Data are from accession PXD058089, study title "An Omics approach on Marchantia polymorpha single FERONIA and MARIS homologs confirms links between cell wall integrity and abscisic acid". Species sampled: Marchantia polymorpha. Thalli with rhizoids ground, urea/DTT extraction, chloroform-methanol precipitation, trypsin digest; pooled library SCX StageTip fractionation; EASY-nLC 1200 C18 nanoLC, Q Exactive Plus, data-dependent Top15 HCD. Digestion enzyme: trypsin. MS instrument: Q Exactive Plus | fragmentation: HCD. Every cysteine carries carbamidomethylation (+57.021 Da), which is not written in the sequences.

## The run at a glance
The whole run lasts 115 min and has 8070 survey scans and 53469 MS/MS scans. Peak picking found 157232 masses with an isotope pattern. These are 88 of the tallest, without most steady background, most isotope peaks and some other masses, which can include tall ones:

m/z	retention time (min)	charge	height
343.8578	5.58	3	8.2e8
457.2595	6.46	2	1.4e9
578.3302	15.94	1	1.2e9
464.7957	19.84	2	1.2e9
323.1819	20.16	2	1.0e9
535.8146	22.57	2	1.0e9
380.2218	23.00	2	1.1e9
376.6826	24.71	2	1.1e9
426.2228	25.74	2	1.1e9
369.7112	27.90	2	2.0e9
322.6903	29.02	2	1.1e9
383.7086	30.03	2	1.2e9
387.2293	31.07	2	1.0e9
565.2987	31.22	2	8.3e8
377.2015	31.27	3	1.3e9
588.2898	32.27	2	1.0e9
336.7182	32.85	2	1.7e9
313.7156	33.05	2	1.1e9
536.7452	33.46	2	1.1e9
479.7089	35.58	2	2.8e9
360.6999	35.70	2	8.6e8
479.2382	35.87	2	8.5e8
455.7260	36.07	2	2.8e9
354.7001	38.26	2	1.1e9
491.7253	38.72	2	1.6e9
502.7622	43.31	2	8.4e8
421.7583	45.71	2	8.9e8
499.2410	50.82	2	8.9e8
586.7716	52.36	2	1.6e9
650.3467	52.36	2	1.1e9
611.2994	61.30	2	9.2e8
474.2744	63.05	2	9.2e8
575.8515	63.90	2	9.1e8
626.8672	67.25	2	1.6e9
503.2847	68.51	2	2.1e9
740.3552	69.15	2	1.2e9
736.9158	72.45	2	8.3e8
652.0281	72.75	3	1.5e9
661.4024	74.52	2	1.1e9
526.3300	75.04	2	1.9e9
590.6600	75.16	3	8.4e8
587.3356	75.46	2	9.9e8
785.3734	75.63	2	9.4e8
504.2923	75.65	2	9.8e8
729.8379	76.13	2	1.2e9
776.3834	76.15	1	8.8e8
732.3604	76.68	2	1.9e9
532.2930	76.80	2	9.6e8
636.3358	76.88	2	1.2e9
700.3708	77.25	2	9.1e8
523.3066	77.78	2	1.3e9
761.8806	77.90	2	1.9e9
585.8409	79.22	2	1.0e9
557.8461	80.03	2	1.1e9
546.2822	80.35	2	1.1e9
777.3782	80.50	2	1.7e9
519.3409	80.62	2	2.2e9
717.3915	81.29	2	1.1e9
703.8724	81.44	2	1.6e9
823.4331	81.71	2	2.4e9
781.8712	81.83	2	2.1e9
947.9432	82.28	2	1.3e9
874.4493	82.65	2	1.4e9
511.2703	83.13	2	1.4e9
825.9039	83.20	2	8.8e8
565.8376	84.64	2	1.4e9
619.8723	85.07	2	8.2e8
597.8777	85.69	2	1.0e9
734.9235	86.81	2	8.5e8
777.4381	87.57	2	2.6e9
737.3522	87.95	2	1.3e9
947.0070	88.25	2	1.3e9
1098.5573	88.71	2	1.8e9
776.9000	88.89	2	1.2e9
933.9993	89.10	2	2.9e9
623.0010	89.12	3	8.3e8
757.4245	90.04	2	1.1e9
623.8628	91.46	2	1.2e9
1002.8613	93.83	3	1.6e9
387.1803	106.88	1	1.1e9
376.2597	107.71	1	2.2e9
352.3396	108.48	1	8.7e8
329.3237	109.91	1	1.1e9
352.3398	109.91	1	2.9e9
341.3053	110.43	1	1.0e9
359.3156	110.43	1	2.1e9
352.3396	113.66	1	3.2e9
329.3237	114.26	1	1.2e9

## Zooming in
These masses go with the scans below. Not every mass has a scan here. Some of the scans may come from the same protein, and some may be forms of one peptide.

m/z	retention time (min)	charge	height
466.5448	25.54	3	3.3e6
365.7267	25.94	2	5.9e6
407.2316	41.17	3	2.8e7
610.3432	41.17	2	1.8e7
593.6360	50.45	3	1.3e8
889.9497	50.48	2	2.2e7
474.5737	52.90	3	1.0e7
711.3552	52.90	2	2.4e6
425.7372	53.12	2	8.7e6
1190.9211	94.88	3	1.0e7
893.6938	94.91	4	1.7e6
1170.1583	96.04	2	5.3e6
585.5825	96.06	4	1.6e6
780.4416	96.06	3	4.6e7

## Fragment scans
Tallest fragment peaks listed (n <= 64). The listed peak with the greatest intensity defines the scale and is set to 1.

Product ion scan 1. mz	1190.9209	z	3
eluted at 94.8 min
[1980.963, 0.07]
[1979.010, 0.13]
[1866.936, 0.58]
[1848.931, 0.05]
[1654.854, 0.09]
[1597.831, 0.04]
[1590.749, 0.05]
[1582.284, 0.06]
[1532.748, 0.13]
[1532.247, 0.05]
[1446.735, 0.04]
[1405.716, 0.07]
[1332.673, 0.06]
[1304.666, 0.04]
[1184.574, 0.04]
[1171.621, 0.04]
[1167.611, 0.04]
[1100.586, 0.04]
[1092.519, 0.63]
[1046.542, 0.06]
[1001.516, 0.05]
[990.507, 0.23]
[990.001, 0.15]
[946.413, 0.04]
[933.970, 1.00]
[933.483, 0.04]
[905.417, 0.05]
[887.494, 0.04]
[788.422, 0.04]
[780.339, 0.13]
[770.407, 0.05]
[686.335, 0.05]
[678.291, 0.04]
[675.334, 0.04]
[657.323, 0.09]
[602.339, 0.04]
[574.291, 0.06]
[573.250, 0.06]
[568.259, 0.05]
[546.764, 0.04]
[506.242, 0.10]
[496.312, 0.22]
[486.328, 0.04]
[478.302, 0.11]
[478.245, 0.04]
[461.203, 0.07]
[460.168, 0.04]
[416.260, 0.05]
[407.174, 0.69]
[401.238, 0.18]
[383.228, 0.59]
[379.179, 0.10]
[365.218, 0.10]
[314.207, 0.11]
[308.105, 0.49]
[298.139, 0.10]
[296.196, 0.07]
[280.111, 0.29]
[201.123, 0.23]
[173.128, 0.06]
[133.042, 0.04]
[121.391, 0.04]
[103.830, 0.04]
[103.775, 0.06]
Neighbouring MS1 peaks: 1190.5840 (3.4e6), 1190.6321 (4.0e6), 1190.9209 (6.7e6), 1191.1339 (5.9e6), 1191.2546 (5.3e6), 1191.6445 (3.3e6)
Sequences that fit:
1) CFVVGDNIDTDQIIPAEYLTLVPSKPDEYEK with an M+2 precursor: high, 85%
Fragment assignments:
[1980.963, 0.07] "?"
[1979.010, 0.13] "y17"
[1866.936, 0.58] "?"
[1848.931, 0.05] "?"
[1654.854, 0.09] "?"
[1597.831, 0.04] "?"
[1590.749, 0.05] "b14"
[1582.284, 0.06] "?"
[1532.748, 0.13] "y27^2+i"
[1532.247, 0.05] "y27^2"
[1446.735, 0.04] "?"
[1405.716, 0.07] "y12"
[1332.673, 0.06] "y23^2"
[1304.666, 0.04] "y11"
[1184.574, 0.04] "prec-NH3^3"
[1171.621, 0.04] "?"
[1167.611, 0.04] "?"
[1100.586, 0.04] "?"
[1092.519, 0.63] "y9"
[1046.542, 0.06] "y18^2"
[1001.516, 0.05] "?"
[990.507, 0.23] "y17^2+i"
[990.001, 0.15] "y17^2"
[946.413, 0.04] "?"
[933.970, 1.00] "?"
[933.483, 0.04] "?"
[905.417, 0.05] "b8"
[887.494, 0.04] "?"
[788.422, 0.04] "?"
[780.339, 0.13] "y6"
[770.407, 0.05] "?"
[686.335, 0.05] "?"
[678.291, 0.04] "b6"
[675.334, 0.04] "int PAEYLT"
[657.323, 0.09] "?"
[602.339, 0.04] "?"
[574.291, 0.06] "?"
[573.250, 0.06] "?"
[568.259, 0.05] "y4"
[546.764, 0.04] "y9^2"
[506.242, 0.10] "b4"
[496.312, 0.22] "?"
[486.328, 0.04] "?"
[478.302, 0.11] "?"
[478.245, 0.04] "a4"
[461.203, 0.07] "int PAEY"
[460.168, 0.04] "int DTDQ"
[416.260, 0.05] "?"
[407.174, 0.69] "b3"
[401.238, 0.18] "?"
[383.228, 0.59] "?"
[379.179, 0.10] "a3"
[365.218, 0.10] "?"
[314.207, 0.11] "int TLV"
[308.105, 0.49] "b2"
[298.139, 0.10] "int PAE"
[296.196, 0.07] "int TLV-H2O"
[280.111, 0.29] "a2"
[201.123, 0.23] "?"
[173.128, 0.06] "?"
[133.042, 0.04] "a1"
[121.391, 0.04] "?"
[103.830, 0.04] "?"
[103.775, 0.06] "?"

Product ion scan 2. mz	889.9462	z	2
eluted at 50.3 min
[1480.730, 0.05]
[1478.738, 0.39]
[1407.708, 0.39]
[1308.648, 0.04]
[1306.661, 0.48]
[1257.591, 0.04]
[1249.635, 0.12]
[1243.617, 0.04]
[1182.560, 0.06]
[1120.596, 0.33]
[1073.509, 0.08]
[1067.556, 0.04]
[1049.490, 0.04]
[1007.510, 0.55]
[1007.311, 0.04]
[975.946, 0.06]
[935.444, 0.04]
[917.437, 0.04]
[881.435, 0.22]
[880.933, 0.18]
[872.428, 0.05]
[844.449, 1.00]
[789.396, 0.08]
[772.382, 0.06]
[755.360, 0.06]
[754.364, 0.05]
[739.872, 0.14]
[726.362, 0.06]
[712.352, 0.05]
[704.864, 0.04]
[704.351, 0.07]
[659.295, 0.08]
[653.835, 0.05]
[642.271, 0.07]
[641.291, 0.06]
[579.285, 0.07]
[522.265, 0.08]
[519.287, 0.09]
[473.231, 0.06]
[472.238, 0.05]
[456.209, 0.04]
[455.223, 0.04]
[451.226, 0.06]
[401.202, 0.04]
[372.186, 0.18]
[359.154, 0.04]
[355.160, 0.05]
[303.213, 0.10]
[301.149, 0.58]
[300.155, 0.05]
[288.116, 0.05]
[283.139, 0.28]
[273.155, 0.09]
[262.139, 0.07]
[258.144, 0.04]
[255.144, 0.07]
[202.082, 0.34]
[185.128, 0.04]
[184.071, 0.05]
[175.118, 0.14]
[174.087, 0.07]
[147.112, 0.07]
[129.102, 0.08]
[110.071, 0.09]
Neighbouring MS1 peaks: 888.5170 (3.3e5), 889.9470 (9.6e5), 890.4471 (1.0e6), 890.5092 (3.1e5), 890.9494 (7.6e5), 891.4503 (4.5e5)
Sequences that fit:
1) NSVATGELYPVESEKR: very high, 99%
Fragment assignments:
[1480.730, 0.05] "?"
[1478.738, 0.39] "y13"
[1407.708, 0.39] "y12"
[1308.648, 0.04] "?"
[1306.661, 0.48] "y11"
[1257.591, 0.04] "?"
[1249.635, 0.12] "y10"
[1243.617, 0.04] "?"
[1182.560, 0.06] "?"
[1120.596, 0.33] "y9"
[1073.509, 0.08] "?"
[1067.556, 0.04] "?"
[1049.490, 0.04] "?"
[1007.510, 0.55] "y8"
[1007.311, 0.04] "?"
[975.946, 0.06] "?"
[935.444, 0.04] "b9"
[917.437, 0.04] "b9-H2O"
[881.435, 0.22] "prec-NH3^2"
[880.933, 0.18] "prec-H2O^2"
[872.428, 0.05] "?"
[844.449, 1.00] "y7"
[789.396, 0.08] "?"
[772.382, 0.06] "b8"
[755.360, 0.06] "b8-NH3"
[754.364, 0.05] "b8-H2O"
[739.872, 0.14] "y13^2"
[726.362, 0.06] "?"
[712.352, 0.05] "?"
[704.864, 0.04] "?"
[704.351, 0.07] "y12^2"
[659.295, 0.08] "b7"
[653.835, 0.05] "y11^2"
[642.271, 0.07] "b7-NH3"
[641.291, 0.06] "b7-H2O"
[579.285, 0.07] "?"
[522.265, 0.08] "?"
[519.287, 0.09] "y4"
[473.231, 0.06] "b5"
[472.238, 0.05] "?"
[456.209, 0.04] "b5-NH3"
[455.223, 0.04] "b5-H2O"
[451.226, 0.06] "?"
[401.202, 0.04] "int TGEL"
[372.186, 0.18] "b4"
[359.154, 0.04] "int ATGE"
[355.160, 0.05] "b4-NH3"
[303.213, 0.10] "y2"
[301.149, 0.58] "b3"
[300.155, 0.05] "int GEL"
[288.116, 0.05] "int TGE"
[283.139, 0.28] "b3-H2O"
[273.155, 0.09] "a3"
[262.139, 0.07] "?"
[258.144, 0.04] "int EK"
[255.144, 0.07] "?"
[202.082, 0.34] "b2"
[185.128, 0.04] "?"
[184.071, 0.05] "b2-H2O"
[175.118, 0.14] "y1"
[174.087, 0.07] "a2"
[147.112, 0.07] "?"
[129.102, 0.08] "?"
[110.071, 0.09] "?"

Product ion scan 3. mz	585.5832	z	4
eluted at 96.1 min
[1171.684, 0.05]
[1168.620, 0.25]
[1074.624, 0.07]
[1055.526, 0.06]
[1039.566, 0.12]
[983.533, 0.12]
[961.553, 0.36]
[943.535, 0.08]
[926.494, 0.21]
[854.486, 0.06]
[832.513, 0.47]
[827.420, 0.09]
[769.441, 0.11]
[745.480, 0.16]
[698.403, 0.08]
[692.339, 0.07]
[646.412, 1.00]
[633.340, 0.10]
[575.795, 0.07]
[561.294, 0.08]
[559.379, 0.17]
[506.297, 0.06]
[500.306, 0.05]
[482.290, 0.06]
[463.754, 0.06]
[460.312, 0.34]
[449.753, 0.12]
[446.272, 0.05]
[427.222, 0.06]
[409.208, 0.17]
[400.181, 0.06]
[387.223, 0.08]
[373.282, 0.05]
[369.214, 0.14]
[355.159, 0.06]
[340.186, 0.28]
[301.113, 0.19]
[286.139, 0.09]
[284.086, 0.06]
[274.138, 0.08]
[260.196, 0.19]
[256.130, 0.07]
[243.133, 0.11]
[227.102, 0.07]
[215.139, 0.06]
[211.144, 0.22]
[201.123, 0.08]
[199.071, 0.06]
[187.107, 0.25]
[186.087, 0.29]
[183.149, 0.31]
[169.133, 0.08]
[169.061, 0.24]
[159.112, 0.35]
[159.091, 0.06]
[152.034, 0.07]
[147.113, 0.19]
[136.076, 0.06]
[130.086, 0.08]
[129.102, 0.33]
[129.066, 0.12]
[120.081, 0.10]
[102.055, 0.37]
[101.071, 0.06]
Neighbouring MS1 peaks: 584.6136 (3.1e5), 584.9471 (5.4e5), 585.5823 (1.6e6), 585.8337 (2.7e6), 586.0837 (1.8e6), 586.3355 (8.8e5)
Sequences that fit:
1) GQDVALKDVIEPLESVSVSIIK: very high, 99%
Fragment assignments:
[1171.684, 0.05] "y11"
[1168.620, 0.25] "b11"
[1074.624, 0.07] "?"
[1055.526, 0.06] "?"
[1039.566, 0.12] "b10"
[983.533, 0.12] "?"
[961.553, 0.36] "y9"
[943.535, 0.08] "y9-H2O"
[926.494, 0.21] "b9"
[854.486, 0.06] "?"
[832.513, 0.47] "y8"
[827.420, 0.09] "b8"
[769.441, 0.11] "?"
[745.480, 0.16] "y7"
[698.403, 0.08] "y13-H2O^2"
[692.339, 0.07] "?"
[646.412, 1.00] "y6"
[633.340, 0.10] "b12^2"
[575.795, 0.07] "?"
[561.294, 0.08] "?"
[559.379, 0.17] "y5"
[506.297, 0.06] "?"
[500.306, 0.05] "?"
[482.290, 0.06] "?"
[463.754, 0.06] "b9^2"
[460.312, 0.34] "y4"
[449.753, 0.12] "?"
[446.272, 0.05] "?"
[427.222, 0.06] "?"
[409.208, 0.17] "?"
[400.181, 0.06] "b4"
[387.223, 0.08] "int SVSI"
[373.282, 0.05] "y3"
[369.214, 0.14] "?"
[355.159, 0.06] "?"
[340.186, 0.28] "int IEP"
[301.113, 0.19] "b3"
[286.139, 0.09] "int DVA"
[284.086, 0.06] "b3-NH3"
[274.138, 0.08] "int SVS"
[260.196, 0.19] "y2"
[256.130, 0.07] "int SVS-H2O"
[243.133, 0.11] "int IE"
[227.102, 0.07] "int EP"
[215.139, 0.06] "int IE-CO"
[211.144, 0.22] "int PL"
[201.123, 0.08] "int SI"
[199.071, 0.06] "?"
[187.107, 0.25] "int SV"
[186.087, 0.29] "b2"
[183.149, 0.31] "int PL-CO"
[169.133, 0.08] "?"
[169.061, 0.24] "b2-NH3"
[159.112, 0.35] "int SV-CO"
[159.091, 0.06] "?"
[152.034, 0.07] "?"
[147.113, 0.19] "y1"
[136.076, 0.06] "?"
[130.086, 0.08] "y1-NH3"
[129.102, 0.33] "y1-H2O"
[129.066, 0.12] "?"
[120.081, 0.10] "?"
[102.055, 0.37] "imm E"
[101.071, 0.06] "imm Q"

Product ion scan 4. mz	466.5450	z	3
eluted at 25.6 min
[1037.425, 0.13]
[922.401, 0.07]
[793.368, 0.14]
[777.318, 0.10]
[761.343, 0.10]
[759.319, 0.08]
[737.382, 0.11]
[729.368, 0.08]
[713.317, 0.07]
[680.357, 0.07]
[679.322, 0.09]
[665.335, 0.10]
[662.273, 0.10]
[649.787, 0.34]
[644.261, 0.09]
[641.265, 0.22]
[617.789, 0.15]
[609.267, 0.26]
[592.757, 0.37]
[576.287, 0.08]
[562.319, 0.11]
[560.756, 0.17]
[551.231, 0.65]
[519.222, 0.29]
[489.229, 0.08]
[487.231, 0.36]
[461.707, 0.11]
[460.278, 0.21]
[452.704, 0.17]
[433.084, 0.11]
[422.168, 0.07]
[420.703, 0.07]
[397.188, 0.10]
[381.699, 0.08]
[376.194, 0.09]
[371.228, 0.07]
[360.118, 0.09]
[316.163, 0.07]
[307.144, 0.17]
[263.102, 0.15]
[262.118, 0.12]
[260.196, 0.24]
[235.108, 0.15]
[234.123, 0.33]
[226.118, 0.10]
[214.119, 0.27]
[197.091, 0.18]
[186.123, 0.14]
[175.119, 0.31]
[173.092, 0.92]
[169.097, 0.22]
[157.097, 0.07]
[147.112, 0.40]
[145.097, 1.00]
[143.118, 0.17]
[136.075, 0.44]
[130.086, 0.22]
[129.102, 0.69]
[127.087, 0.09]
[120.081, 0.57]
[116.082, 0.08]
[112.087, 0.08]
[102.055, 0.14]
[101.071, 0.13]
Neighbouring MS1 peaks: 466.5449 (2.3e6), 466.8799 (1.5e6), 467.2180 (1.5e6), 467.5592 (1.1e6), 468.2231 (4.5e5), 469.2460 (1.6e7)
Sequences that fit:
1) VNFDENKPM[Oxidation]CK: very high, 99%
Fragment assignments:
[1037.425, 0.13] "y8"
[922.401, 0.07] "y7"
[793.368, 0.14] "y6"
[777.318, 0.10] "?"
[761.343, 0.10] "?"
[759.319, 0.08] "?"
[737.382, 0.11] "?"
[729.368, 0.08] "y6-CH4SO"
[713.317, 0.07] "?"
[680.357, 0.07] "?"
[679.322, 0.09] "y5"
[665.335, 0.10] "?"
[662.273, 0.10] "?"
[649.787, 0.34] "y10^2"
[644.261, 0.09] "?"
[641.265, 0.22] "y10-NH3^2"
[617.789, 0.15] "?"
[609.267, 0.26] "?"
[592.757, 0.37] "y9^2"
[576.287, 0.08] "?"
[562.319, 0.11] "?"
[560.756, 0.17] "y9-CH4SO^2"
[551.231, 0.65] "y4"
[519.222, 0.29] "y8^2"
[489.229, 0.08] "?"
[487.231, 0.36] "y4-CH4SO"
[461.707, 0.11] "y7^2"
[460.278, 0.21] "?"
[452.704, 0.17] "y7-H2O^2"
[433.084, 0.11] "?"
[422.168, 0.07] "?"
[420.703, 0.07] "?"
[397.188, 0.10] "y6^2"
[381.699, 0.08] "?"
[376.194, 0.09] "?"
[371.228, 0.07] "?"
[360.118, 0.09] "?"
[316.163, 0.07] "?"
[307.144, 0.17] "y2"
[263.102, 0.15] "?"
[262.118, 0.12] "?"
[260.196, 0.24] "?"
[235.108, 0.15] "?"
[234.123, 0.33] "?"
[226.118, 0.10] "?"
[214.119, 0.27] "b2"
[197.091, 0.18] "b2-NH3"
[186.123, 0.14] "a2"
[175.119, 0.31] "?"
[173.092, 0.92] "?"
[169.097, 0.22] "?"
[157.097, 0.07] "?"
[147.112, 0.40] "y1"
[145.097, 1.00] "?"
[143.118, 0.17] "?"
[136.075, 0.44] "?"
[130.086, 0.22] "y1-NH3"
[129.102, 0.69] "y1-H2O"
[127.087, 0.09] "?"
[120.081, 0.57] "imm F"
[116.082, 0.08] "?"
[112.087, 0.08] "?"
[102.055, 0.14] "imm E"
[101.071, 0.13] "?"
Looks chimeric with: TM[Oxidation]REEGGYAEIK, charge 3, m/z 467.22; its peaks: 260.196 = y2, 460.278 = y4, 680.357 = y6, 737.382 = y7, 777.318 = b7

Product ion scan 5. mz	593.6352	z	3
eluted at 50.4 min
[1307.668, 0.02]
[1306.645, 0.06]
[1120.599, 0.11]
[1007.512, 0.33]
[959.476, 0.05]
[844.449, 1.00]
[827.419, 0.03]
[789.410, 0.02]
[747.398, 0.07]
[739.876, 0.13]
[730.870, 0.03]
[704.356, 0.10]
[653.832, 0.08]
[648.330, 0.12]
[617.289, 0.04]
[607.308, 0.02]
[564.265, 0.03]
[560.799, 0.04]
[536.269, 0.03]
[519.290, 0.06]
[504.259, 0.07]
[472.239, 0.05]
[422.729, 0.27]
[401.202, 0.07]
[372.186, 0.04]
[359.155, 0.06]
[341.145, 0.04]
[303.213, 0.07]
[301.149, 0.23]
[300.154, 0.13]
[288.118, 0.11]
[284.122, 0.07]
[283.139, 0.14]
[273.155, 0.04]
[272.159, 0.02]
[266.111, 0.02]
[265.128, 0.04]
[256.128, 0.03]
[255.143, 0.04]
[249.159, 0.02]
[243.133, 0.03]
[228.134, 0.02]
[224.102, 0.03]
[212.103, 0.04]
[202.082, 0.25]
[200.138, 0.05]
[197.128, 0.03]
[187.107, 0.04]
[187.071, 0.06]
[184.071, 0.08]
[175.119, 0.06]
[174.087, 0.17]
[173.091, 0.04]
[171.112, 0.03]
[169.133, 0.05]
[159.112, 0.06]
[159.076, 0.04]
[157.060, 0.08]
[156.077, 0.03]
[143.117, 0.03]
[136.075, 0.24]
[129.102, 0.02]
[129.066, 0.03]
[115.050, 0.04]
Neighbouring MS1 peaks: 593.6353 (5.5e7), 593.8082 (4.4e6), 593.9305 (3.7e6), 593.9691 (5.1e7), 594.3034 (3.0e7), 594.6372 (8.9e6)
Same neutral mass as scan 2, at another charge and at about the same time. Shared peaks include that scan's y2, y4, y7, y8, y9, y11^2, y12^2 and y13^2.
Sequences that fit:
1) NSVATGELYPVESEKR: very high, 99%
Fragment assignments:
[1307.668, 0.02] "?"
[1306.645, 0.06] "?"
[1120.599, 0.11] "y9"
[1007.512, 0.33] "y8"
[959.476, 0.05] "?"
[844.449, 1.00] "y7"
[827.419, 0.03] "y7-NH3"
[789.410, 0.02] "y14^2"
[747.398, 0.07] "y6"
[739.876, 0.13] "y13^2"
[730.870, 0.03] "y13-H2O^2"
[704.356, 0.10] "y12^2"
[653.832, 0.08] "y11^2"
[648.330, 0.12] "y5"
[617.289, 0.04] "?"
[607.308, 0.02] "?"
[564.265, 0.03] "?"
[560.799, 0.04] "y9^2"
[536.269, 0.03] "?"
[519.290, 0.06] "y4"
[504.259, 0.07] "y8^2"
[472.239, 0.05] "?"
[422.729, 0.27] "y7^2"
[401.202, 0.07] "int TGEL"
[372.186, 0.04] "b4"
[359.155, 0.06] "int ATGE"
[341.145, 0.04] "?"
[303.213, 0.07] "y2"
[301.149, 0.23] "b3"
[300.154, 0.13] "int GEL"
[288.118, 0.11] "int TGE"
[284.122, 0.07] "b3-NH3"
[283.139, 0.14] "b3-H2O"
[273.155, 0.04] "a3"
[272.159, 0.02] "int VAT"
[266.111, 0.02] "?"
[265.128, 0.04] "?"
[256.128, 0.03] "?"
[255.143, 0.04] "?"
[249.159, 0.02] "?"
[243.133, 0.03] "int EL"
[228.134, 0.02] "?"
[224.102, 0.03] "?"
[212.103, 0.04] "?"
[202.082, 0.25] "b2"
[200.138, 0.05] "?"
[197.128, 0.03] "int PV"
[187.107, 0.04] "int SV"
[187.071, 0.06] "int GE"
[184.071, 0.08] "b2-H2O"
[175.119, 0.06] "y1"
[174.087, 0.17] "a2"
[173.091, 0.04] "int AT"
[171.112, 0.03] "int VA"
[169.133, 0.05] "int PV-CO"
[159.112, 0.06] "int SV-CO"
[159.076, 0.04] "int TG"
[157.060, 0.08] "?"
[156.077, 0.03] "?"
[143.117, 0.03] "int VA-CO"
[136.075, 0.24] "imm Y"
[129.102, 0.02] "?"
[129.066, 0.03] "?"
[115.050, 0.04] "?"

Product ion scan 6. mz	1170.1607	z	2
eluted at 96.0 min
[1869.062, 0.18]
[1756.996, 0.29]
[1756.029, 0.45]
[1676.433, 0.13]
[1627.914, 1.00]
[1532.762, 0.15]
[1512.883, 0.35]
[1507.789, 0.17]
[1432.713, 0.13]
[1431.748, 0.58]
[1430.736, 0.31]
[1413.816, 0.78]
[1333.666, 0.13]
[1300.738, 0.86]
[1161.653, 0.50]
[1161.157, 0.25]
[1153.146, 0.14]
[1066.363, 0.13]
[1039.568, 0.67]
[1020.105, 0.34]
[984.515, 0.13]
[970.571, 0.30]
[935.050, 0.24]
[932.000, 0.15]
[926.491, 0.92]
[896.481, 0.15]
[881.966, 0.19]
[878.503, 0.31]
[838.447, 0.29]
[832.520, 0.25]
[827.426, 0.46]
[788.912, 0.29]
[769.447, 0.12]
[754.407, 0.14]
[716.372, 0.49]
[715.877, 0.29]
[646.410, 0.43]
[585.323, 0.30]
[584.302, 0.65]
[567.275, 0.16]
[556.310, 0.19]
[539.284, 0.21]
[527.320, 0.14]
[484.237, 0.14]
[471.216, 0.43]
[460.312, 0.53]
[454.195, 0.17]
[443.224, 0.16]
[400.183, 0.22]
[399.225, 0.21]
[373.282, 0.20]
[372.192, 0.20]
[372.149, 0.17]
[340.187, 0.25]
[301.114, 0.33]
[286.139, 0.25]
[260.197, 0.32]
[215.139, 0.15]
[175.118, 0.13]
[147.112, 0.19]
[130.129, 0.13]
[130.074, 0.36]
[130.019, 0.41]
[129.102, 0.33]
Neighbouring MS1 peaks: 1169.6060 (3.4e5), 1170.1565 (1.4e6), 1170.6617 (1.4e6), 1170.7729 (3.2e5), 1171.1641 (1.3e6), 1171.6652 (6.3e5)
The same neutral mass as scan 3, in a different charge state and at about the same time. The peaks in common include that scan's b9, b10, y1, y2, y3, y4, y6 and y8.
Sequences that fit:
1) GQDVALKDVIEPLESVSVSIIK: very high, 98%
Fragment assignments:
[1869.062, 0.18] "y17"
[1756.996, 0.29] "?"
[1756.029, 0.45] "y16"
[1676.433, 0.13] "?"
[1627.914, 1.00] "y15"
[1532.762, 0.15] "?"
[1512.883, 0.35] "y14"
[1507.789, 0.17] "b14"
[1432.713, 0.13] "?"
[1431.748, 0.58] "?"
[1430.736, 0.31] "?"
[1413.816, 0.78] "y13"
[1333.666, 0.13] "?"
[1300.738, 0.86] "y12"
[1161.653, 0.50] "prec-NH3^2"
[1161.157, 0.25] "prec-H2O^2"
[1153.146, 0.14] "?"
[1066.363, 0.13] "?"
[1039.568, 0.67] "b10"
[1020.105, 0.34] "y19^2"
[984.515, 0.13] "?"
[970.571, 0.30] "y18^2"
[935.050, 0.24] "y17^2"
[932.000, 0.15] "b18-NH3^2"
[926.491, 0.92] "b9"
[896.481, 0.15] "?"
[881.966, 0.19] "b17-H2O^2"
[878.503, 0.31] "y16^2"
[838.447, 0.29] "b16-H2O^2"
[832.520, 0.25] "y8"
[827.426, 0.46] "b8"
[788.912, 0.29] "b15-H2O^2"
[769.447, 0.12] "?"
[754.407, 0.14] "b14^2"
[716.372, 0.49] "?"
[715.877, 0.29] "?"
[646.410, 0.43] "y6"
[585.323, 0.30] "?"
[584.302, 0.65] "b6"
[567.275, 0.16] "b6-NH3"
[556.310, 0.19] "a6"
[539.284, 0.21] "?"
[527.320, 0.14] "?"
[484.237, 0.14] "?"
[471.216, 0.43] "b5"
[460.312, 0.53] "y4"
[454.195, 0.17] "b5-NH3"
[443.224, 0.16] "a5"
[400.183, 0.22] "b4"
[399.225, 0.21] "int DVAL"
[373.282, 0.20] "y3"
[372.192, 0.20] "?"
[372.149, 0.17] "?"
[340.187, 0.25] "int IEP"
[301.114, 0.33] "b3"
[286.139, 0.25] "int DVA"
[260.197, 0.32] "y2"
[215.139, 0.15] "?"
[175.118, 0.13] "?"
[147.112, 0.19] "y1"
[130.129, 0.13] "?"
[130.074, 0.36] "?"
[130.019, 0.41] "?"
[129.102, 0.33] "y1-H2O"

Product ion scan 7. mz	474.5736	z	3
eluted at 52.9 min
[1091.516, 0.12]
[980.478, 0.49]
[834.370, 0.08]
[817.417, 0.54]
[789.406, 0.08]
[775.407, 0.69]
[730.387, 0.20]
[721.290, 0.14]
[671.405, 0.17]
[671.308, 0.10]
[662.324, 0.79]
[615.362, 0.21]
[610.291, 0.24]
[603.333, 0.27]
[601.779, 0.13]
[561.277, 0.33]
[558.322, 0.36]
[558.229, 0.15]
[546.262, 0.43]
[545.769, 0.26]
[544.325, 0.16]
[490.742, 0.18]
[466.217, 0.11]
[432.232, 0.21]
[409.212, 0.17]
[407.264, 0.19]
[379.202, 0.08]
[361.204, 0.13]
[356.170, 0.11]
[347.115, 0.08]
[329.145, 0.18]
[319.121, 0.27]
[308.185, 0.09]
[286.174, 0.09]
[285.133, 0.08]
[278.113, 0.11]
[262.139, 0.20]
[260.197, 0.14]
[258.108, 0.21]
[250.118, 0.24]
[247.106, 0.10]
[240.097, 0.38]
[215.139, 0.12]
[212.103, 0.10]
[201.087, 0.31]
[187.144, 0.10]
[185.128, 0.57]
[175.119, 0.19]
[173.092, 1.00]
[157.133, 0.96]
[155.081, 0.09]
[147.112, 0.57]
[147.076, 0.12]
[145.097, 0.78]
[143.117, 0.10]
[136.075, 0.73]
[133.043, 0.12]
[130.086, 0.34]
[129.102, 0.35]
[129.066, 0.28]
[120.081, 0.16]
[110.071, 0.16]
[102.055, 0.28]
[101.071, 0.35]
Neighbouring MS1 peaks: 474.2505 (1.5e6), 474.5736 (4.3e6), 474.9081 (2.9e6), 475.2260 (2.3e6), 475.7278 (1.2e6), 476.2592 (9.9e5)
Sequences that fit:
1) LAEQYSDAHFIK: very high, 99%
Fragment assignments:
[1091.516, 0.12] "y9-NH3"
[980.478, 0.49] "y8"
[834.370, 0.08] "?"
[817.417, 0.54] "y7"
[789.406, 0.08] "?"
[775.407, 0.69] "?"
[730.387, 0.20] "y6"
[721.290, 0.14] "?"
[671.405, 0.17] "?"
[671.308, 0.10] "?"
[662.324, 0.79] "?"
[615.362, 0.21] "y5"
[610.291, 0.24] "y10-H2O^2"
[603.333, 0.27] "?"
[601.779, 0.13] "?"
[561.277, 0.33] "?"
[558.322, 0.36] "?"
[558.229, 0.15] "?"
[546.262, 0.43] "y9-NH3^2"
[545.769, 0.26] "y9-H2O^2"
[544.325, 0.16] "y4"
[490.742, 0.18] "y8^2"
[466.217, 0.11] "?"
[432.232, 0.21] "?"
[409.212, 0.17] "y7^2"
[407.264, 0.19] "y3"
[379.202, 0.08] "?"
[361.204, 0.13] "?"
[356.170, 0.11] "int AHF"
[347.115, 0.08] "?"
[329.145, 0.18] "int AEQ"
[319.121, 0.27] "?"
[308.185, 0.09] "y5^2"
[286.174, 0.09] "a3"
[285.133, 0.08] "int HF"
[278.113, 0.11] "?"
[262.139, 0.20] "?"
[260.197, 0.14] "y2"
[258.108, 0.21] "int EQ"
[250.118, 0.24] "?"
[247.106, 0.10] "?"
[240.097, 0.38] "int EQ-H2O"
[215.139, 0.12] "?"
[212.103, 0.10] "?"
[201.087, 0.31] "int AE"
[187.144, 0.10] "?"
[185.128, 0.57] "b2"
[175.119, 0.19] "?"
[173.092, 1.00] "?"
[157.133, 0.96] "a2"
[155.081, 0.09] "?"
[147.112, 0.57] "y1"
[147.076, 0.12] "?"
[145.097, 0.78] "?"
[143.117, 0.10] "?"
[136.075, 0.73] "imm Y"
[133.043, 0.12] "?"
[130.086, 0.34] "y1-NH3"
[129.102, 0.35] "y1-H2O"
[129.066, 0.28] "?"
[120.081, 0.16] "imm F"
[110.071, 0.16] "imm H"
[102.055, 0.28] "imm E"
[101.071, 0.35] "imm Q"
Looks chimeric with: TALTEAWR, charge 2, m/z 474.25; its peaks: 173.092 = b2, 175.119 = y1, 432.232 = y3, 561.277 = y4, 662.324 = y5, 775.407 = y6

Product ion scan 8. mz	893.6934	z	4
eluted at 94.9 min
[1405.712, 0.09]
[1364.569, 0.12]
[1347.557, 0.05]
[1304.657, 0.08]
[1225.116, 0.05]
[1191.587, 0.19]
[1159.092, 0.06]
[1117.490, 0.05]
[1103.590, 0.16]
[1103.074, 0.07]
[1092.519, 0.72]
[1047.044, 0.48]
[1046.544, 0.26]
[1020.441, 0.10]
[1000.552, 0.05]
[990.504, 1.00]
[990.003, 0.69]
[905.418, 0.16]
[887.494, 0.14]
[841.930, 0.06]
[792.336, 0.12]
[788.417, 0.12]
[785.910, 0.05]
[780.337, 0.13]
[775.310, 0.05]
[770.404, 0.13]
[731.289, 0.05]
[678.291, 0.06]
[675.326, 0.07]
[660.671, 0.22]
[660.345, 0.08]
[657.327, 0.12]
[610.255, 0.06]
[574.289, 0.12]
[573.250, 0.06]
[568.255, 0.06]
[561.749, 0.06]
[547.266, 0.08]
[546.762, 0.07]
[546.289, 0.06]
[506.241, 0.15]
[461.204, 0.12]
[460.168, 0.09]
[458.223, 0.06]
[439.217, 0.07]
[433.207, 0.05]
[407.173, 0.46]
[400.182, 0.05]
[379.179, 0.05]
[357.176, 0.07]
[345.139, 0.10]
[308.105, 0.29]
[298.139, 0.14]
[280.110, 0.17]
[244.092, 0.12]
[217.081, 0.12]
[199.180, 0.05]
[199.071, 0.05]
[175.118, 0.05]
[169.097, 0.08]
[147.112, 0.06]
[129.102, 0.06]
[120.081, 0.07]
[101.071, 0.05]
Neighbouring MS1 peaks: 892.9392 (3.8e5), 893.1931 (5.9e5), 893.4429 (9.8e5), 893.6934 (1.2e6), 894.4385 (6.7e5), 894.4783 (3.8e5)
Sequences that fit:
1) CFVVGDNIDTDQIIPAEYLTLVPSKPDEYEK with an M+3 precursor: very high, 98%
Fragment assignments:
[1405.712, 0.09] "y12"
[1364.569, 0.12] "b12"
[1347.557, 0.05] "b12-NH3"
[1304.657, 0.08] "y11"
[1225.116, 0.05] "?"
[1191.587, 0.19] "y10"
[1159.092, 0.06] "?"
[1117.490, 0.05] "?"
[1103.590, 0.16] "?"
[1103.074, 0.07] "y19^2"
[1092.519, 0.72] "y9"
[1047.044, 0.48] "y18^2+i"
[1046.544, 0.26] "y18^2"
[1020.441, 0.10] "b9"
[1000.552, 0.05] "?"
[990.504, 1.00] "y17^2+i"
[990.003, 0.69] "y17^2"
[905.418, 0.16] "b8"
[887.494, 0.14] "?"
[841.930, 0.06] "?"
[792.336, 0.12] "b7"
[788.417, 0.12] "?"
[785.910, 0.05] "?"
[780.337, 0.13] "y6"
[775.310, 0.05] "b7-NH3"
[770.404, 0.13] "?"
[731.289, 0.05] "?"
[678.291, 0.06] "b6"
[675.326, 0.07] "?"
[660.671, 0.22] "?"
[660.345, 0.08] "y17^3"
[657.327, 0.12] "?"
[610.255, 0.06] "?"
[574.289, 0.12] "int PAEYL"
[573.250, 0.06] "?"
[568.255, 0.06] "y4"
[561.749, 0.06] "?"
[547.266, 0.08] "y9^2+i"
[546.762, 0.07] "y9^2"
[546.289, 0.06] "?"
[506.241, 0.15] "b4"
[461.204, 0.12] "int PAEY"
[460.168, 0.09] "int DTDQ"
[458.223, 0.06] "int TDQI"
[439.217, 0.07] "y3"
[433.207, 0.05] "?"
[407.173, 0.46] "b3"
[400.182, 0.05] "int GDNI"
[379.179, 0.05] "a3"
[357.176, 0.07] "int DQI"
[345.139, 0.10] "int TDQ"
[308.105, 0.29] "b2"
[298.139, 0.14] "int PAE"
[280.110, 0.17] "a2"
[244.092, 0.12] "int DQ"
[217.081, 0.12] "int DT"
[199.180, 0.05] "?"
[199.071, 0.05] "int DT-H2O"
[175.118, 0.05] "?"
[169.097, 0.08] "int PA"
[147.112, 0.06] "y1"
[129.102, 0.06] "y1-H2O"
[120.081, 0.07] "imm F"
[101.071, 0.05] "imm Q"

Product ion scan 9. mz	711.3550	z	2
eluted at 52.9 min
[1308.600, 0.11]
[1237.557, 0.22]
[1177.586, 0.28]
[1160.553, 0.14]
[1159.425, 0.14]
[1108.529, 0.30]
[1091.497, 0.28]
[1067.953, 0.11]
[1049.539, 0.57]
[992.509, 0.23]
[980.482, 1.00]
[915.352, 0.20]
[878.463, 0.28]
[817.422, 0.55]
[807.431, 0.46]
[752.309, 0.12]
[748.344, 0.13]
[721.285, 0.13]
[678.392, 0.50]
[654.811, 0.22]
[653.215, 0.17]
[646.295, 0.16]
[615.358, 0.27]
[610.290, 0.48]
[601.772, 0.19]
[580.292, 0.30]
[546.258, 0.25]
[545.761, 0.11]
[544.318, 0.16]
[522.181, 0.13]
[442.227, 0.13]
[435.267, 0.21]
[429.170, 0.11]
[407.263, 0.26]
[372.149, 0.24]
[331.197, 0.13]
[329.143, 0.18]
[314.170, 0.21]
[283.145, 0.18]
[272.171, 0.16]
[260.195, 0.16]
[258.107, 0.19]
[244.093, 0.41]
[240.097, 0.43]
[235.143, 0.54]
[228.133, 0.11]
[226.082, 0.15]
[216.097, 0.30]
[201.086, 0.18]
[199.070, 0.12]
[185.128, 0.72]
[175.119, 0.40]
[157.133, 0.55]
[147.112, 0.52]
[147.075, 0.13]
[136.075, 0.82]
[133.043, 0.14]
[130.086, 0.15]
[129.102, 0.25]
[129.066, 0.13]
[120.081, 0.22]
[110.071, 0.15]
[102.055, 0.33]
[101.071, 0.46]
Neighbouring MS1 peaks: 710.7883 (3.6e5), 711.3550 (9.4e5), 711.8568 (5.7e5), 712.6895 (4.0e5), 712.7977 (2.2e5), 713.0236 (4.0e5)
Same neutral mass as scan 7, at another charge and at about the same time. The peaks in common include scan 7's b2, y1, y2, y3, y4, y5, y7 and y8.
Sequences that fit:
1) LAEQYSDAHFIK: very high, 99%
Fragment assignments:
[1308.600, 0.11] "y11"
[1237.557, 0.22] "?"
[1177.586, 0.28] "?"
[1160.553, 0.14] "?"
[1159.425, 0.14] "?"
[1108.529, 0.30] "y9"
[1091.497, 0.28] "y9-NH3"
[1067.953, 0.11] "?"
[1049.539, 0.57] "?"
[992.509, 0.23] "?"
[980.482, 1.00] "y8"
[915.352, 0.20] "?"
[878.463, 0.28] "?"
[817.422, 0.55] "y7"
[807.431, 0.46] "?"
[752.309, 0.12] "?"
[748.344, 0.13] "?"
[721.285, 0.13] "?"
[678.392, 0.50] "?"
[654.811, 0.22] "y11^2"
[653.215, 0.17] "?"
[646.295, 0.16] "y11-NH3^2"
[615.358, 0.27] "y5"
[610.290, 0.48] "y10-H2O^2"
[601.772, 0.19] "?"
[580.292, 0.30] "?"
[546.258, 0.25] "y9-NH3^2"
[545.761, 0.11] "y9-H2O^2"
[544.318, 0.16] "y4"
[522.181, 0.13] "?"
[442.227, 0.13] "b4"
[435.267, 0.21] "?"
[429.170, 0.11] "?"
[407.263, 0.26] "y3"
[372.149, 0.24] "?"
[331.197, 0.13] "?"
[329.143, 0.18] "int AEQ"
[314.170, 0.21] "b3"
[283.145, 0.18] "?"
[272.171, 0.16] "?"
[260.195, 0.16] "y2"
[258.107, 0.19] "int EQ"
[244.093, 0.41] "?"
[240.097, 0.43] "int EQ-H2O"
[235.143, 0.54] "?"
[228.133, 0.11] "?"
[226.082, 0.15] "?"
[216.097, 0.30] "?"
[201.086, 0.18] "int AE"
[199.070, 0.12] "?"
[185.128, 0.72] "b2"
[175.119, 0.40] "?"
[157.133, 0.55] "a2"
[147.112, 0.52] "y1"
[147.075, 0.13] "?"
[136.075, 0.82] "imm Y"
[133.043, 0.14] "?"
[130.086, 0.15] "y1-NH3"
[129.102, 0.25] "y1-H2O"
[129.066, 0.13] "?"
[120.081, 0.22] "imm F"
[110.071, 0.15] "imm H"
[102.055, 0.33] "imm E"
[101.071, 0.46] "imm Q"
Looks chimeric with: NEQGNAEGSVFLR, charge 2, m/z 710.84; its peaks: 175.119 = y1, 244.093 = b2, 372.149 = b3, 429.170 = b4, 435.267 = y3, 678.392 = y6, 807.431 = y7, 878.463 = y8, 992.509 = y9, 1049.539 = y10, 1177.586 = y11

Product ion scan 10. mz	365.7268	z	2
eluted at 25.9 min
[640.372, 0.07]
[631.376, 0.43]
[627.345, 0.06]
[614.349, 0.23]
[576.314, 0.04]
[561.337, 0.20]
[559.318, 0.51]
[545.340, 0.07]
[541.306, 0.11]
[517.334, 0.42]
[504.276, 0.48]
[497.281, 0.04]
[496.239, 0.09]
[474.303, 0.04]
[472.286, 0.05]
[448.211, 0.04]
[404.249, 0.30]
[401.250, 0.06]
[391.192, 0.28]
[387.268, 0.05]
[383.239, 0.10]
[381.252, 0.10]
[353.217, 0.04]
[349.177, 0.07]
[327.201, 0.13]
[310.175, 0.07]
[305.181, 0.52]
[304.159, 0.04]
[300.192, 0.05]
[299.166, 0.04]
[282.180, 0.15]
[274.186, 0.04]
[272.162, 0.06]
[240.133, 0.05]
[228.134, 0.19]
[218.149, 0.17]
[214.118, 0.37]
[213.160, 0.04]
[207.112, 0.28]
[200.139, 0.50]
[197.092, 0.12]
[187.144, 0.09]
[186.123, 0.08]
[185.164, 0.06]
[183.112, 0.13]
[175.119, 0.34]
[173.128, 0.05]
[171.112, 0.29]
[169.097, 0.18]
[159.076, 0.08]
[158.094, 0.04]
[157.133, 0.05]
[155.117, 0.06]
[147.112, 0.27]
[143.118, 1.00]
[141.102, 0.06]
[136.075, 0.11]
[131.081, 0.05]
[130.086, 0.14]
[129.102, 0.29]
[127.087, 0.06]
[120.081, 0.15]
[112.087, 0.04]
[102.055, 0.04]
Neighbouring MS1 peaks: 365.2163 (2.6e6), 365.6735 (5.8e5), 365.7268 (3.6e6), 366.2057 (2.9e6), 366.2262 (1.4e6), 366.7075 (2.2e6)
Sequences that fit:
1) VNLVSAK: very high, 99%
Fragment assignments:
[640.372, 0.07] "?"
[631.376, 0.43] "y6"
[627.345, 0.06] "?"
[614.349, 0.23] "y6-NH3"
[576.314, 0.04] "?"
[561.337, 0.20] "?"
[559.318, 0.51] "?"
[545.340, 0.07] "?"
[541.306, 0.11] "?"
[517.334, 0.42] "y5"
[504.276, 0.48] "?"
[497.281, 0.04] "?"
[496.239, 0.09] "?"
[474.303, 0.04] "?"
[472.286, 0.05] "?"
[448.211, 0.04] "?"
[404.249, 0.30] "y4"
[401.250, 0.06] "?"
[391.192, 0.28] "?"
[387.268, 0.05] "?"
[383.239, 0.10] "?"
[381.252, 0.10] "?"
[353.217, 0.04] "?"
[349.177, 0.07] "?"
[327.201, 0.13] "b3"
[310.175, 0.07] "b3-NH3"
[305.181, 0.52] "y3"
[304.159, 0.04] "?"
[300.192, 0.05] "int LVS"
[299.166, 0.04] "?"
[282.180, 0.15] "int LVS-H2O"
[274.186, 0.04] "?"
[272.162, 0.06] "?"
[240.133, 0.05] "?"
[228.134, 0.19] "?"
[218.149, 0.17] "y2"
[214.118, 0.37] "b2"
[213.160, 0.04] "?"
[207.112, 0.28] "?"
[200.139, 0.50] "y2-H2O"
[197.092, 0.12] "b2-NH3"
[187.144, 0.09] "?"
[186.123, 0.08] "a2"
[185.164, 0.06] "?"
[183.112, 0.13] "?"
[175.119, 0.34] "?"
[173.128, 0.05] "?"
[171.112, 0.29] "?"
[169.097, 0.18] "?"
[159.076, 0.08] "?"
[158.094, 0.04] "?"
[157.133, 0.05] "?"
[155.117, 0.06] "?"
[147.112, 0.27] "y1"
[143.118, 1.00] "?"
[141.102, 0.06] "?"
[136.075, 0.11] "?"
[131.081, 0.05] "?"
[130.086, 0.14] "y1-NH3"
[129.102, 0.29] "y1-H2O"
[127.087, 0.06] "?"
[120.081, 0.15] "?"
[112.087, 0.04] "?"
[102.055, 0.04] "?"

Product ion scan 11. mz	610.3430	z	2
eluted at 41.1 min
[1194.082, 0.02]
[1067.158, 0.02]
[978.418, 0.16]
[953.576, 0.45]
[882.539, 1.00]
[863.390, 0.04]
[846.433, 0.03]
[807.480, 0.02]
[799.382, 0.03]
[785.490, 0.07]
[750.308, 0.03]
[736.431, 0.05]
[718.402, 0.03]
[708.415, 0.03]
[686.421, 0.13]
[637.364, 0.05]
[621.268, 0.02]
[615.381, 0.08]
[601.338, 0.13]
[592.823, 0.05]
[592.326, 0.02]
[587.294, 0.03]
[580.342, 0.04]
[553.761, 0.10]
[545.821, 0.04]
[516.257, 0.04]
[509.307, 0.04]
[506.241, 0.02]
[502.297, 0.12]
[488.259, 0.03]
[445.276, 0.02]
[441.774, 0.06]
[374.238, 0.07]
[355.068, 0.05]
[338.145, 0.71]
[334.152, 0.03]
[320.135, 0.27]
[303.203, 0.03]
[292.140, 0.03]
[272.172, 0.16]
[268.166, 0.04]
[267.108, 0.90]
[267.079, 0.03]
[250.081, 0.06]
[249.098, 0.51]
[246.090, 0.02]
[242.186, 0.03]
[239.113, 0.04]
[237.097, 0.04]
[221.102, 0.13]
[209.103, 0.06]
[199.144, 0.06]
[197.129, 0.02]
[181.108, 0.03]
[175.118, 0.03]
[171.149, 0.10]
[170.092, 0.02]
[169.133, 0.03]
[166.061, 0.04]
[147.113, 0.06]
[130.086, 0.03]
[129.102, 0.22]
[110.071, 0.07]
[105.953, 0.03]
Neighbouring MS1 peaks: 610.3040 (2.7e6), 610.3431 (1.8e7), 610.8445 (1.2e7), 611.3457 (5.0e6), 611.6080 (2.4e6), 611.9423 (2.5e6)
Sequences that fit:
1) EHAPVALGAAGVK: very high, 99%
Fragment assignments:
[1194.082, 0.02] "?"
[1067.158, 0.02] "?"
[978.418, 0.16] "?"
[953.576, 0.45] "y11"
[882.539, 1.00] "y10"
[863.390, 0.04] "?"
[846.433, 0.03] "?"
[807.480, 0.02] "?"
[799.382, 0.03] "?"
[785.490, 0.07] "y9"
[750.308, 0.03] "?"
[736.431, 0.05] "?"
[718.402, 0.03] "?"
[708.415, 0.03] "?"
[686.421, 0.13] "y8"
[637.364, 0.05] "?"
[621.268, 0.02] "?"
[615.381, 0.08] "y7"
[601.338, 0.13] "prec-H2O^2"
[592.823, 0.05] "?"
[592.326, 0.02] "?"
[587.294, 0.03] "b6-H2O"
[580.342, 0.04] "?"
[553.761, 0.10] "?"
[545.821, 0.04] "y12^2"
[516.257, 0.04] "b5-H2O"
[509.307, 0.04] "int PVALGA"
[506.241, 0.02] "?"
[502.297, 0.12] "y6"
[488.259, 0.03] "?"
[445.276, 0.02] "y5"
[441.774, 0.06] "y10^2"
[374.238, 0.07] "y4"
[355.068, 0.05] "?"
[338.145, 0.71] "b3"
[334.152, 0.03] "?"
[320.135, 0.27] "b3-H2O"
[303.203, 0.03] "y3"
[292.140, 0.03] "?"
[272.172, 0.16] "?"
[268.166, 0.04] "int APV"
[267.108, 0.90] "b2"
[267.079, 0.03] "?"
[250.081, 0.06] "?"
[249.098, 0.51] "b2-H2O"
[246.090, 0.02] "?"
[242.186, 0.03] "?"
[239.113, 0.04] "a2"
[237.097, 0.04] "?"
[221.102, 0.13] "?"
[209.103, 0.06] "int HA"
[199.144, 0.06] "?"
[197.129, 0.02] "int PV"
[181.108, 0.03] "int HA-CO"
[175.118, 0.03] "?"
[171.149, 0.10] "?"
[170.092, 0.02] "?"
[169.133, 0.03] "int PV-CO"
[166.061, 0.04] "?"
[147.113, 0.06] "y1"
[130.086, 0.03] "y1-NH3"
[129.102, 0.22] "y1-H2O"
[110.071, 0.07] "imm H"
[105.953, 0.03] "?"

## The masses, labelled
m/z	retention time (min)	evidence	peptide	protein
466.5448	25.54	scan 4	VNFDENKPM[Oxidation]CK	Thioredoxin domain-containing protein (A0A176VCP7)
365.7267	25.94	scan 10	VNLVSAK	PsbP C-terminal domain-containing protein (A0A176VFK9)
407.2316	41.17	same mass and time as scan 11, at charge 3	EHAPVALGAAGVK	3-isopropylmalate dehydratase (A0A176WCB1)
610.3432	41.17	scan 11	EHAPVALGAAGVK	3-isopropylmalate dehydratase (A0A176WCB1)
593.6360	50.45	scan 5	NSVATGELYPVESEKR	3-isopropylmalate dehydratase (A0A176WCB1)
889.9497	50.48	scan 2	NSVATGELYPVESEKR	3-isopropylmalate dehydratase (A0A176WCB1)
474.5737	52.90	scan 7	LAEQYSDAHFIK	Thioredoxin domain-containing protein (A0A176VCP7)
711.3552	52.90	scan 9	LAEQYSDAHFIK	Thioredoxin domain-containing protein (A0A176VCP7)
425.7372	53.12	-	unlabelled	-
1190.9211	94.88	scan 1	CFVVGDNIDTDQIIPAEYLTLVPSKPDEYEK with an M+2 precursor	3-isopropylmalate dehydratase (A0A176WCB1)
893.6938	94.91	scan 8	CFVVGDNIDTDQIIPAEYLTLVPSKPDEYEK with an M+3 precursor	3-isopropylmalate dehydratase (A0A176WCB1)
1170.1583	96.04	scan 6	GQDVALKDVIEPLESVSVSIIK	PsbP C-terminal domain-containing protein (A0A176VFK9)
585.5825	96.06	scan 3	GQDVALKDVIEPLESVSVSIIK	PsbP C-terminal domain-containing protein (A0A176VFK9)
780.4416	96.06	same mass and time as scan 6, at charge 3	GQDVALKDVIEPLESVSVSIIK	PsbP C-terminal domain-containing protein (A0A176VFK9)

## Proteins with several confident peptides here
- Scans 1, 2, 5, 8 and 11: 3 peptides of 3-isopropylmalate dehydratase (AXG93_773s1140, A0A176WCB1). These scans cover residues 93-123, 165-177 and 191-206 of its 265 residues.
- Scans 3, 6 and 10: 2 peptides of PsbP C-terminal domain-containing protein (AXG93_698s1060, A0A176VFK9). These scans cover residues 116-137 and 168-174 of its 239 residues.
- Scans 4, 7 and 9: 2 peptides of Thioredoxin domain-containing protein (AXG93_4448s1140, A0A176VCP7). These scans cover residues 166-188 of its 289 residues.